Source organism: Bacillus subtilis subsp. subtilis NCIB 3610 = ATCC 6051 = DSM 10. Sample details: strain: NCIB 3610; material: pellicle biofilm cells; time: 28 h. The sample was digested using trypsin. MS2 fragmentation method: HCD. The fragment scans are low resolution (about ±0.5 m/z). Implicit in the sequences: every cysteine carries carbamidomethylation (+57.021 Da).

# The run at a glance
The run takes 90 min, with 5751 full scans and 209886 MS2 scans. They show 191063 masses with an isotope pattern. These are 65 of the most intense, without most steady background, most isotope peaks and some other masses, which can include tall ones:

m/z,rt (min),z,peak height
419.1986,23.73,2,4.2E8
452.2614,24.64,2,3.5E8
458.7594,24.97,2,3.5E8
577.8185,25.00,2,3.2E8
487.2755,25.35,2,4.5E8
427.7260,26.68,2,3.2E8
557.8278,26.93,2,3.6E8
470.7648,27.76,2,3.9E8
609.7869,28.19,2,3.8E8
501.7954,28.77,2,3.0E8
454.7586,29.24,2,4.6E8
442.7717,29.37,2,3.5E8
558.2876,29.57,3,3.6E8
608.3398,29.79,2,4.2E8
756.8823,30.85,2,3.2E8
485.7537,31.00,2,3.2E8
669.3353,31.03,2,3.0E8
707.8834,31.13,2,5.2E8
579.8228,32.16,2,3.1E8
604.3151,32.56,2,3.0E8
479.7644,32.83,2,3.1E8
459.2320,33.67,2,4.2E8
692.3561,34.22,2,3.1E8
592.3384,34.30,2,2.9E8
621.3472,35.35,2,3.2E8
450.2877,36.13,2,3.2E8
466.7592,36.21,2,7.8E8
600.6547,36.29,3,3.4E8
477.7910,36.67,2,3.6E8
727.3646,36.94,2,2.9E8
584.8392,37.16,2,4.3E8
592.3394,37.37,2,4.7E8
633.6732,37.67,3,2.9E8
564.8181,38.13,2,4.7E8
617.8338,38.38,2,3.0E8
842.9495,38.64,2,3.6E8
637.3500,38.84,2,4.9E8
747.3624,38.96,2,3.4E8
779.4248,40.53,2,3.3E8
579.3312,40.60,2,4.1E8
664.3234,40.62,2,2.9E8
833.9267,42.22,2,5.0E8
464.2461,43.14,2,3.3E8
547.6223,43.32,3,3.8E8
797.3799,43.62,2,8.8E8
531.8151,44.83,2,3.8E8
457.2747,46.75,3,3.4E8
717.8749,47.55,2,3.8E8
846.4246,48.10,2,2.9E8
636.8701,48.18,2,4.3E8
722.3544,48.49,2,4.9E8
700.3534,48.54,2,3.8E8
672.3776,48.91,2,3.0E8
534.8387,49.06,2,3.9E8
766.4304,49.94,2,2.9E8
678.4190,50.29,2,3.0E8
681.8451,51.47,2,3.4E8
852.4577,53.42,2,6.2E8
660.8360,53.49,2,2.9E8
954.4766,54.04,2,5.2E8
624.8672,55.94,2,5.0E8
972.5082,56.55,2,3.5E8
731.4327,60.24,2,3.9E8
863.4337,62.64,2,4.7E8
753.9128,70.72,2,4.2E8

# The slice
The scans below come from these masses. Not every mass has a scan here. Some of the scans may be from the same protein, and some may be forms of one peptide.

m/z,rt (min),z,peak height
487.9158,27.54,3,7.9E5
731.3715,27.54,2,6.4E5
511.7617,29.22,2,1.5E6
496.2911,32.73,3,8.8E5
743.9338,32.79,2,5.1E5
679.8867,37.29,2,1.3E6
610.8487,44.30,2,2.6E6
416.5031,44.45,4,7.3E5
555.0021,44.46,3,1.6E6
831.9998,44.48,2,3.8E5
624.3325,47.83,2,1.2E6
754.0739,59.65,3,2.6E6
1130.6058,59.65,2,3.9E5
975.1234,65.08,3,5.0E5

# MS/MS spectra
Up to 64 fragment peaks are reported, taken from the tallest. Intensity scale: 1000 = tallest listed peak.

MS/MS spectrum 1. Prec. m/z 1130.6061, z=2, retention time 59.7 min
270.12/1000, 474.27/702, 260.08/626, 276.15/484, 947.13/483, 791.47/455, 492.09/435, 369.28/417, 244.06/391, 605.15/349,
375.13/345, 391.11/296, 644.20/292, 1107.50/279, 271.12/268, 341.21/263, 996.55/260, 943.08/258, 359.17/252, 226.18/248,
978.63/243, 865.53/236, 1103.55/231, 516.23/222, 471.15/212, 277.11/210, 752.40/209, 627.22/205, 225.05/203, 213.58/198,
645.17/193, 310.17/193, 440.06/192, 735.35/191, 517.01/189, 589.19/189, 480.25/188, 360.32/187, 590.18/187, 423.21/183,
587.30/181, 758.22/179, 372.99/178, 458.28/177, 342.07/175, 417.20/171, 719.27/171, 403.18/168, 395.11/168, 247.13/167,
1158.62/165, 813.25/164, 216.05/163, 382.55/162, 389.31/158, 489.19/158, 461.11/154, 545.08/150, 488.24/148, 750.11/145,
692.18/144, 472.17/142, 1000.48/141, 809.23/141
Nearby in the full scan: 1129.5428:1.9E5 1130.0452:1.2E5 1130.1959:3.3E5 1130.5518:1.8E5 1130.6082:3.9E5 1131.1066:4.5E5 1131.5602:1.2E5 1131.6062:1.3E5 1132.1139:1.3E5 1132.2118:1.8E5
Annotated peaks: y2 +LK = 260.08, y3 +V = 359.17, y5 +ET = 589.19, y7 +FE = 865.53, y8 +L = 978.63, y12++ = 735.35, b3 +VGI = 270.12, b4 +V = 369.28, b5 +F = 516.23, b6 +Q = 644.20, b7 +F = 791.47, b6-NH3 = 627.22, b9-NH3 = 1000.48, a5 = 488.24, a4 or y3-H2O = 341.21
Assignment: VGIVFQFPEHQLFEETVLK
Est. probability: 0.99
Runners-up: none in contention

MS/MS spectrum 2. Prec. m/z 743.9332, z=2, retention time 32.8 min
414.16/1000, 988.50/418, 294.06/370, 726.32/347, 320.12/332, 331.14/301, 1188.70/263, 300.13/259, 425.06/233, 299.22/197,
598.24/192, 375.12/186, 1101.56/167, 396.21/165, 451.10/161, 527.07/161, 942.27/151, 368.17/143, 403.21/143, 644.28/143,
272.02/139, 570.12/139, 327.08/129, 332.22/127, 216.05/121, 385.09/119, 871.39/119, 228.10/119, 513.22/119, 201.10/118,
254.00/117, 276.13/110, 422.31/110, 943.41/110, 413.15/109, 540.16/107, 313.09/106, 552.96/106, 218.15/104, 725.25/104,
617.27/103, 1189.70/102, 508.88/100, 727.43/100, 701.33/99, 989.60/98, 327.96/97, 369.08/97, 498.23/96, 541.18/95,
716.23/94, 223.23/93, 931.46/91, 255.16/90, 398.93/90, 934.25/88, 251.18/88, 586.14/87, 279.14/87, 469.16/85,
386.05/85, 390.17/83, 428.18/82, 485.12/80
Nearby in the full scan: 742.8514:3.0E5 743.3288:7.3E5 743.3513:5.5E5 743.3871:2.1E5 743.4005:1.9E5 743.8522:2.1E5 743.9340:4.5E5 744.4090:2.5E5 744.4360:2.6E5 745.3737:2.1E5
Annotated peaks: y4 = 403.21, y6 +IQ = 644.28, y9 +STV = 931.46, y10 +G = 988.50, y11 +L = 1101.56, y12 +S = 1188.70, b3 +GQI = 299.22, y5-H2O = 513.22, b4-H2O = 368.17, b8-H2O or y7-NH3 = 726.32, y10 13C = 989.60, y12 13C = 1189.70
Assignment: GQISLGSTVIQAGKK
Est. probability: 0.99
Runners-up: none in contention

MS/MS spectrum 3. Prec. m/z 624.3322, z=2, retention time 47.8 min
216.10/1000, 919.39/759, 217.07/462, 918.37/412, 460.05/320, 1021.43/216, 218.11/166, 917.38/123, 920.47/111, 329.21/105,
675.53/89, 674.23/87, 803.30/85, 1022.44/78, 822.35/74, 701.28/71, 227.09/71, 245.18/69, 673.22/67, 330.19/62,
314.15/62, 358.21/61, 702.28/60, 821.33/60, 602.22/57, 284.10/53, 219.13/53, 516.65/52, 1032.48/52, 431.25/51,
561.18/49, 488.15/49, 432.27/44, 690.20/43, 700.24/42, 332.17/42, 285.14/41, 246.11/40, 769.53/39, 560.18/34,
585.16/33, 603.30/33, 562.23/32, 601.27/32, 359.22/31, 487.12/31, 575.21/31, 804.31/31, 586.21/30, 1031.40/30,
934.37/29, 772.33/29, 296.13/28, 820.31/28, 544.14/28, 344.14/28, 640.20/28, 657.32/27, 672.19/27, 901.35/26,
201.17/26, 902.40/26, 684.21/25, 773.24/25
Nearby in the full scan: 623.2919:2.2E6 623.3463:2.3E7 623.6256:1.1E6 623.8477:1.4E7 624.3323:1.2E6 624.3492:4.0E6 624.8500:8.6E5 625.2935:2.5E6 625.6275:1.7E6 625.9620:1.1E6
Annotated peaks: y2 +AK = 218.11, y4 +LE = 460.05, y5 +D = 575.21, y6 +D = 690.20, y7 +L = 803.30, y8 +M = 934.37, y9 +S = 1021.43, b2 +LI = 227.09, b3 +S = 314.15, b8 = 901.35, y3-H2O = 329.21, y6-H2O = 672.19, y8-NH3 = 917.38, b3-H2O = 296.13, y7 13C = 804.31, y9 13C = 1022.44
Assignment: LISMLDDLEAK
Est. probability: 0.99
Runners-up: none in contention

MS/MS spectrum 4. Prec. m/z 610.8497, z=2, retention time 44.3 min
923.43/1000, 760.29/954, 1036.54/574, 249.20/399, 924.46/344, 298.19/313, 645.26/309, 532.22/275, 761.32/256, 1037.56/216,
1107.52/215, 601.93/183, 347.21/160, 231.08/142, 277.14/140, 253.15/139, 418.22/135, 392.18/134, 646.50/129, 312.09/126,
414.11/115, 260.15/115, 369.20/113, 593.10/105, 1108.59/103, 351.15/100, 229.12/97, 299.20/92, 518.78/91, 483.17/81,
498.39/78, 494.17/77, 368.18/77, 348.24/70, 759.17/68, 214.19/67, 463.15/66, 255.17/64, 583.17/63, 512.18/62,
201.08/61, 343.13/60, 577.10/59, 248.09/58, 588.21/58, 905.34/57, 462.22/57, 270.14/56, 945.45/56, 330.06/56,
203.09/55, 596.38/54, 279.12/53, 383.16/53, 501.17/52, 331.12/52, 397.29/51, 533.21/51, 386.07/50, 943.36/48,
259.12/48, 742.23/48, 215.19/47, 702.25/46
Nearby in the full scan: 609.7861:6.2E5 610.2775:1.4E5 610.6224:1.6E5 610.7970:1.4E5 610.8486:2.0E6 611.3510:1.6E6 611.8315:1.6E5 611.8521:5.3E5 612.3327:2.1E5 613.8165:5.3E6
Annotated peaks: y2 +IK = 260.15, y3 +S = 347.21, y4 +A = 418.22, y5 +N = 532.22, y6 +I = 645.26, y7 +D = 760.29, y8 +Y = 923.43, y8++ = 462.22, y9 +L = 1036.54, y9++ = 518.78, y10 +A = 1107.52, b3 +LAL = 298.19, y8-H2O = 905.34, b9-H2O = 943.36, a3 = 270.14, prec-H2O++ = 601.93, y5 13C = 533.21, y7 13C = 761.32, y8 13C = 924.46, y9 13C = 1037.56, y10 13C = 1108.59
Assignment: LALYDINASIK
Est. probability: 0.99
Runners-up: none in contention

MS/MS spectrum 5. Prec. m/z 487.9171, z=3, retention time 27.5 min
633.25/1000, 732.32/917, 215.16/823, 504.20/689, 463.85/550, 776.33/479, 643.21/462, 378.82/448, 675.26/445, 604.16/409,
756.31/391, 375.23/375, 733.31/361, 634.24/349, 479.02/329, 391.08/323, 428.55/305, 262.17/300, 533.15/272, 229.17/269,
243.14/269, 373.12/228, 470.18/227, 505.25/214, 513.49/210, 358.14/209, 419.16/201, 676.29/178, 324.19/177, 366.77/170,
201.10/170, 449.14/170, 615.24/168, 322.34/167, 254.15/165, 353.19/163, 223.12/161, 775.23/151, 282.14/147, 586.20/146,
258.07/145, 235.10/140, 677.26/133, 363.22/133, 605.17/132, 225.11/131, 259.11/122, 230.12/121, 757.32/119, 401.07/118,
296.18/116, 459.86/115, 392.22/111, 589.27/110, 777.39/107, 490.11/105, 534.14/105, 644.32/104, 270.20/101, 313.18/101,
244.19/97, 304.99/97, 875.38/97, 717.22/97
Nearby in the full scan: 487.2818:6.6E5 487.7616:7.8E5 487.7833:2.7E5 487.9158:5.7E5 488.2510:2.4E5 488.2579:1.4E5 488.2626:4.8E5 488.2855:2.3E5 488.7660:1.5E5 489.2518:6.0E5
Annotated peaks: y5 = 449.14, y7 +GH = 643.21, y7++ = 322.34, y7+++ = 215.16, y8 +I = 756.31, y8++ = 378.82, y9++ +V = 428.55, y10++ +A = 463.85, y11++ +V = 513.49, b6-H2O = 589.27, b4-H2O or y9-H2O++ = 419.16, y6 or b12++ = 586.20, y7 13C = 644.32, y8 13C = 757.32
Assignment: EGSYVAVIGHTGSGK
Est. probability: 0.99
Runners-up: none in contention

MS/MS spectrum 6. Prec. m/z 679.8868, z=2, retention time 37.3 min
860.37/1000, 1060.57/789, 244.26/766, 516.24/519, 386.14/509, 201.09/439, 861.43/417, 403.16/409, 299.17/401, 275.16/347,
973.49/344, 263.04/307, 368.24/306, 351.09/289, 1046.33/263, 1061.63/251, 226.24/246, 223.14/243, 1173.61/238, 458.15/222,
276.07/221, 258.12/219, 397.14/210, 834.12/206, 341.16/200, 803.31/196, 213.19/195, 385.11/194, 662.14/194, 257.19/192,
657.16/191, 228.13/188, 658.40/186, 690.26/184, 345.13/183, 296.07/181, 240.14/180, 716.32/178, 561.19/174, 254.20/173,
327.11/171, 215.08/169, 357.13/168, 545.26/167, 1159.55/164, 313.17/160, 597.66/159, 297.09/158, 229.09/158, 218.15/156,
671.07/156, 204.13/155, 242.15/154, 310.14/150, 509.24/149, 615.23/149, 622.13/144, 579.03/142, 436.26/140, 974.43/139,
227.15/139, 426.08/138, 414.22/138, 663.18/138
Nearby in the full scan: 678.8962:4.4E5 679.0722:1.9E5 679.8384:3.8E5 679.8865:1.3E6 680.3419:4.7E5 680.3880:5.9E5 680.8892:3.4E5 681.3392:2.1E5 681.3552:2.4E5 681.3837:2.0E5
Relative to scan 2, this peptide measures about 128.09 Da lighter. The peaks in common include scan 2's b3. Moved by the same mass: scan 2's y4 to 275.16 (y3 here), y6 to 516.24 (y5 here), y9 to 803.31 (y8 here), y10 to 860.37 (y9 here), y11 to 973.49 (y10 here).
Annotated peaks: y2 +GK = 204.13, y3 +A = 275.16, y4 +Q = 403.16, y5 +I = 516.24, y6 +V = 615.23, y7 +T = 716.32, y8 +S = 803.31, y9 +G = 860.37, y10 +L = 973.49, y11 +S = 1060.57, y12 +I = 1173.61, b3 +GQI = 299.17, b4 +S = 386.14, y3-H2O = 257.19, y3-NH3 = 258.12, y4-H2O = 385.11, prec-H2O++ = 671.07, y9 13C = 861.43, y10 13C = 974.43, y11 13C = 1061.63
Assignment: GQISLGSTVIQAGK
Est. probability: 0.99
Runners-up: none in contention

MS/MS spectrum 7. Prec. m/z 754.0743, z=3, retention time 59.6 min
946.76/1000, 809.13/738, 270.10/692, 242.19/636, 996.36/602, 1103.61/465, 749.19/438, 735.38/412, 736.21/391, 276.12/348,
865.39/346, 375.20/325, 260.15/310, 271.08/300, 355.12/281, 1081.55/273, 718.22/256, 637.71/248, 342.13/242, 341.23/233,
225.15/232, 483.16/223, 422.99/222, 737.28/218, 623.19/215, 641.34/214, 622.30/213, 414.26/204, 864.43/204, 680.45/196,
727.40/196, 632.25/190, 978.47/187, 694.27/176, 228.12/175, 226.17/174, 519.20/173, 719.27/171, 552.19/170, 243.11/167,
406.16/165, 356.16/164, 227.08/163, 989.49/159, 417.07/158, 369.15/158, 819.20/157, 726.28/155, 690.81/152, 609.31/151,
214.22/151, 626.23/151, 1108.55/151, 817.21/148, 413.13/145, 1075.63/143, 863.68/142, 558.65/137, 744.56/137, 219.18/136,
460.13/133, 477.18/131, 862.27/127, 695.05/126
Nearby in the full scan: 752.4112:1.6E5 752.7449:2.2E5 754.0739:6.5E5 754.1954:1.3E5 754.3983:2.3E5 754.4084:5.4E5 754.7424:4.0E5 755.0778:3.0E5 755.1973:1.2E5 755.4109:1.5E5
Same neutral mass as scan 1, in a different charge state and at about the same time. Shared peaks include scan 1's b3, b4, y2, y7, y8 and y12++.
Annotated peaks: y2 +LK = 260.15, y4 +TV = 460.13, y6 +EE = 718.22, y7 +F = 865.39, y8 +L = 978.47, y10++ +HQ = 622.30, y12++ +PE = 735.38, y13++ +F = 809.13, y15++ +FQ = 946.76, y16++ +V = 996.36, y18++ +GI = 1081.55, b3 +VGI = 270.10, b4 +V = 369.15, y3-NH3 = 342.13, b6-H2O = 626.23, a3 or y2-H2O = 242.19, y3-H2O or a4 = 341.23
Assignment: VGIVFQFPEHQLFEETVLK
Est. probability: 0.99
Runners-up: none in contention

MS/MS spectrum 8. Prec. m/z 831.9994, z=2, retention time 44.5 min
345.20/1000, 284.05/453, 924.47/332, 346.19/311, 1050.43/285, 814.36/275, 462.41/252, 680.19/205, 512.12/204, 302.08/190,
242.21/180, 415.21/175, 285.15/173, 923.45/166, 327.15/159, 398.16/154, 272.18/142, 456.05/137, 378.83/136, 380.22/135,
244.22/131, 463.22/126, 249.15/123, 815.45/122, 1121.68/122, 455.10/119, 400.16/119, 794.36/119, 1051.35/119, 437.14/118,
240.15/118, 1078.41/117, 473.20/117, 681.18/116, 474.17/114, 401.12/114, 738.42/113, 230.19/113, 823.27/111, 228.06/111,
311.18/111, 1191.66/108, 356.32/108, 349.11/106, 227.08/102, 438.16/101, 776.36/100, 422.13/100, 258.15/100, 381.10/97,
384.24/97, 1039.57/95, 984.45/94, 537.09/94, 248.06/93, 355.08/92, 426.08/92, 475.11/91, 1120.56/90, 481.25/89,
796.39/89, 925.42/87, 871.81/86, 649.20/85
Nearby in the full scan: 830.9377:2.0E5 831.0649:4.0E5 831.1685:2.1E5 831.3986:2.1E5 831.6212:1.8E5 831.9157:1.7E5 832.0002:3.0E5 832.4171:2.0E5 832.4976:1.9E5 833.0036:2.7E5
Annotated peaks: y2 +TK = 248.06, y3 +P = 345.20, y4 +K = 473.20, y7++ +GLL = 378.83, y10 +HLN = 1120.56, b3 +STL = 302.08, b4 +L = 415.21, b6 +QH = 680.19, y3-H2O = 327.15, b3-H2O = 284.05, b7-NH3 = 776.36, y7-H2O or y13++ = 738.42, prec-H2O++ = 823.27, b6 13C = 681.18
Assignment: STLLQHLNGLLKPTK
Est. probability: 0.99
Runners-up: none in contention

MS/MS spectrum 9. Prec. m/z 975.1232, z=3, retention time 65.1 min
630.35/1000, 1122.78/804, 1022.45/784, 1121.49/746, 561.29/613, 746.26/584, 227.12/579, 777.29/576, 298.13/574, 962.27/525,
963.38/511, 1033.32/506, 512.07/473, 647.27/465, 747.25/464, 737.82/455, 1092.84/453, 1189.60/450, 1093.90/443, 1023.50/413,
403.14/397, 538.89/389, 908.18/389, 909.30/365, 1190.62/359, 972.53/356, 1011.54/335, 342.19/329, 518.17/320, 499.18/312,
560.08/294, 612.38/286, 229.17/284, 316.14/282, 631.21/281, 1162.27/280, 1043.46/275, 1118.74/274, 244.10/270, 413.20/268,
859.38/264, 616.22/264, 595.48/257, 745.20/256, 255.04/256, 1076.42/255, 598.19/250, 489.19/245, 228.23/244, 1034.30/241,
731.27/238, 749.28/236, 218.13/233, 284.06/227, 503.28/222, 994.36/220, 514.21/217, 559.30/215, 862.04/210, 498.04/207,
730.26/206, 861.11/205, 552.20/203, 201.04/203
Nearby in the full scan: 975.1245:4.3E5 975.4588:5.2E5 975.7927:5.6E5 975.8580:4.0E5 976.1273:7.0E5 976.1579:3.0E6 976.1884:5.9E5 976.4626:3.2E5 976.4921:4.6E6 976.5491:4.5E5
Annotated peaks: y3 +IDR = 403.14, y4 +D = 518.17, y5 +E = 647.27, y6 +V = 746.26, y7 +D = 861.11, y8 +T = 962.27, y9 +A = 1033.32, y10 +E = 1162.27, b4 = 499.18, b6 +MF = 777.29, b7 +M = 908.18, b8 +N = 1022.45, b9 +V = 1121.49, b9++ = 561.29, a6 = 749.28, a8 = 994.36, b5 or y11++ = 630.35, b8 13C = 1023.50, y9 13C = 1034.30
Assignment: NRLDMFMNVIDSLDPEATDVEDIDR
Est. probability: 0.99
Runners-up: none in contention

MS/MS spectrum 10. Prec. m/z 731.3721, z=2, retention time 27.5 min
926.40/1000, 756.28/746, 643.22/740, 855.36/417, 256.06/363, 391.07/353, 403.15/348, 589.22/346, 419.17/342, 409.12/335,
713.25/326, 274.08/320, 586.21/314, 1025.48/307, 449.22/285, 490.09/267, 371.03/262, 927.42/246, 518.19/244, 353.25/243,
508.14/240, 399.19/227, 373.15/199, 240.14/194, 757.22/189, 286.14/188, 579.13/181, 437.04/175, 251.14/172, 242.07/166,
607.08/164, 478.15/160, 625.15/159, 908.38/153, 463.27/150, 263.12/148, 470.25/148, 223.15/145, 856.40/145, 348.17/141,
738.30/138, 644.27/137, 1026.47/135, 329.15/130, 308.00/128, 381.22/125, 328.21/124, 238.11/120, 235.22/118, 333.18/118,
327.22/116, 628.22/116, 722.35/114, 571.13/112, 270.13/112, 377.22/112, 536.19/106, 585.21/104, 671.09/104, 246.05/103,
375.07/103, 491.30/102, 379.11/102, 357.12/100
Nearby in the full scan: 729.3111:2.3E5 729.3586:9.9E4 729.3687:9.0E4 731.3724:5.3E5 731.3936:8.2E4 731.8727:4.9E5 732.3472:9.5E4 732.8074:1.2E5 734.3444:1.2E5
The same neutral mass as scan 5, in a different charge state and at about the same time. Recurring here: scan 5's y5, y7 and y8.
Annotated peaks: y4 = 348.17, y5 +T = 449.22, y6 +H = 586.21, y7 +G = 643.22, y8 +I = 756.28, y9 +V = 855.36, y10 +A = 926.40, y11 +V = 1025.48, b3 +EGS = 274.08, b4 +Y = 437.04, b5 +V = 536.19, b6 +A = 607.08, y8-H2O = 738.30, y10-H2O = 908.38, b3-H2O = 256.06, b5-H2O = 518.19, b6-H2O = 589.22, a3 = 246.05, a4 = 409.12, a5 = 508.14, a6 = 579.13, prec-H2O++ = 722.35, y7 13C = 644.27, y8 13C = 757.22, y9 13C = 856.40, y10 13C = 927.42, y11 13C = 1026.47
Assignment: EGSYVAVIGHTGSGK
Est. probability: 0.99
Runners-up: none in contention

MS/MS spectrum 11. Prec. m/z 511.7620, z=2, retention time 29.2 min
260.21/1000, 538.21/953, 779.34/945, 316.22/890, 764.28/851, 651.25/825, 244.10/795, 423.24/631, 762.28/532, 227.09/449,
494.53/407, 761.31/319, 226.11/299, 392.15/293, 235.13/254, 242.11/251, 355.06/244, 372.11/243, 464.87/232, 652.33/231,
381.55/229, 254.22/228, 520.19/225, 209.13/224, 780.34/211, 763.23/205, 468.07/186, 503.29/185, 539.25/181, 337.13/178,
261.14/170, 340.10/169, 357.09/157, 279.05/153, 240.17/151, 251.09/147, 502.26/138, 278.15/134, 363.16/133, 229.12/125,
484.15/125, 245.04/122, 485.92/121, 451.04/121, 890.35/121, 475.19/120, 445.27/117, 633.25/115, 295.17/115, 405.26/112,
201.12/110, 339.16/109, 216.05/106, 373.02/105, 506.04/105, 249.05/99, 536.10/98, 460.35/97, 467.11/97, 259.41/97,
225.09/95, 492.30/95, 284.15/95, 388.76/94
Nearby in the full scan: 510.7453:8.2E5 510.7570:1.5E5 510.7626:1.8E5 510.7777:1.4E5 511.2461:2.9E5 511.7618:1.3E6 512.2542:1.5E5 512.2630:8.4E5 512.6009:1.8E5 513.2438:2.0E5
Annotated peaks: y2 +LK = 260.21, y3 +Y = 423.24, y4 +D = 538.21, y5 +I = 651.25, y6 +Q = 779.34, b2 +DQ = 244.10, b3 +Q = 372.11, y2-H2O = 242.11, y3-H2O = 405.26, y4-H2O = 520.19, b2-H2O = 226.11, b2-NH3 = 227.09, b3-NH3 = 355.06, a2 = 216.05, y4 13C = 539.25, y5 13C = 652.33, y6 13C = 780.34
Assignment: DQQIDYLK
Est. probability: 0.99
Runners-up: none in contention

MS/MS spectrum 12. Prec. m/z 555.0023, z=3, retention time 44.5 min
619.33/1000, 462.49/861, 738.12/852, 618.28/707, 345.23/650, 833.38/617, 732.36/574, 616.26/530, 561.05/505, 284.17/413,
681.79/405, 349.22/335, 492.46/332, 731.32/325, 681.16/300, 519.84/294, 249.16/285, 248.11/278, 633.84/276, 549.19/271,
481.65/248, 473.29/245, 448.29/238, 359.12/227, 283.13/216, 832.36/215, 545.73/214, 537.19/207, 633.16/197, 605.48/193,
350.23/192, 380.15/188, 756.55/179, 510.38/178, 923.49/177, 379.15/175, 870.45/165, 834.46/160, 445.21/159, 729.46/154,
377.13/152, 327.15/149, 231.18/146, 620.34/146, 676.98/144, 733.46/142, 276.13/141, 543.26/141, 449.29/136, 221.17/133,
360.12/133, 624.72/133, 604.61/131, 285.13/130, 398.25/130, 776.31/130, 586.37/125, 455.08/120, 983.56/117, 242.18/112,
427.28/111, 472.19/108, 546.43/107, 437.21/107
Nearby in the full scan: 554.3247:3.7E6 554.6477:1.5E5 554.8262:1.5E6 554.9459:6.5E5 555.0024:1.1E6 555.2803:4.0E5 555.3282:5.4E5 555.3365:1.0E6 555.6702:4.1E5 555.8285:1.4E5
The same neutral mass as scan 8, in a different charge state and at about the same time. Recurring here: scan 8's y2, y3 and y4.
Annotated peaks: y2 +TK = 248.11, y3 +P = 345.23, y4 +K = 473.29, y5 +L = 586.37, y7 +GL = 756.55, y8 +N = 870.45, y9 +L = 983.56, y9++ = 492.46, y10++ +H = 561.05, y11++ +Q = 624.72, y12++ +L = 681.79, y13++ +L = 738.12, b5 = 543.26, y3-H2O = 327.15, b3-H2O = 284.17, prec-H2O+++ = 549.19
Assignment: STLLQHLNGLLKPTK
Est. probability: 0.99
Runners-up: none in contention

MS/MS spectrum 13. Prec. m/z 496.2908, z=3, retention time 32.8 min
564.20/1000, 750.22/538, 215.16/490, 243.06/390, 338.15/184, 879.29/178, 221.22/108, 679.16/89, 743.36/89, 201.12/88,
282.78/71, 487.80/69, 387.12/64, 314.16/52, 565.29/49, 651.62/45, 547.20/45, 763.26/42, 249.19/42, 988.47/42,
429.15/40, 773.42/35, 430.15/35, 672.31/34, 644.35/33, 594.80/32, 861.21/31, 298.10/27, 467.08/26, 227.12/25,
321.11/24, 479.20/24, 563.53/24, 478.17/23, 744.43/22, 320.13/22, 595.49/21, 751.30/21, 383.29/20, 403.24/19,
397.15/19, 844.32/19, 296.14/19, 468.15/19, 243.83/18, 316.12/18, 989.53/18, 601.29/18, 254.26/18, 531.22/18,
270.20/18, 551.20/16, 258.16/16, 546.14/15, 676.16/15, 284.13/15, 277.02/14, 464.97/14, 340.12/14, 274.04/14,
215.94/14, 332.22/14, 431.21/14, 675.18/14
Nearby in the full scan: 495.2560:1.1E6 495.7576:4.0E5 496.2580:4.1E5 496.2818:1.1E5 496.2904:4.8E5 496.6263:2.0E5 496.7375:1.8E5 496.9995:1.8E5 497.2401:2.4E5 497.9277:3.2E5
Compared with scan 6, this peptide measures about 128.09 Da heavier. Moved by the same mass: that scan's y5 to 644.35 (y6 here), y6 to 743.36 (y7 here), y9 to 988.47 (y10 here).
Annotated peaks: y6 = 644.35, y7 +V = 743.36, y10 +GST = 988.47, y12++ +SL = 594.80, y10 13C = 989.53
Assignment: GQISLGSTVIQAGKK
Est. probability: 0.90
Runners-up: none in contention

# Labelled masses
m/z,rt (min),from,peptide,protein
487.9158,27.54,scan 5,EGSYVAVIGHTGSGK,ecfAB
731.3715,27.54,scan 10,EGSYVAVIGHTGSGK,ecfAB
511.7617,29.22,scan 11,DQQIDYLK,yfjT
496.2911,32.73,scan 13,GQISLGSTVIQAGKK,ecfAB
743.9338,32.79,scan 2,GQISLGSTVIQAGKK,ecfAB
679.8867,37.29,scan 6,GQISLGSTVIQAGK,ecfAB
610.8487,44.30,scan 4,LALYDINASIK,ecfAB
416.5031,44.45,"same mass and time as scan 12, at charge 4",STLLQHLNGLLKPTK,ecfAB
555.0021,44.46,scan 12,STLLQHLNGLLKPTK,ecfAB
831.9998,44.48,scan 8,STLLQHLNGLLKPTK,ecfAB
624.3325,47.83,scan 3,LISMLDDLEAK,yfjT
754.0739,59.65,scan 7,VGIVFQFPEHQLFEETVLK,ecfAB
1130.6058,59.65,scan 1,VGIVFQFPEHQLFEETVLK,ecfAB
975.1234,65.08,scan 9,NRLDMFMNVIDSLDPEATDVEDIDR,yfjT

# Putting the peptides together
- Scans 1, 2, 4, 5, 6, 7, 8, 10, 12 and 13: 6 peptides of Energy-coupling factor transporter ATP-binding protein EcfA2 (ecfAB, P70970). These scans cover residues 8-63 and 74-92 of its 276 residues.
- Scans 3, 9 and 11: 3 peptides of Uncharacterized protein YfjT (yfjT, O35041). These scans cover residues 9-52 of its 61 residues.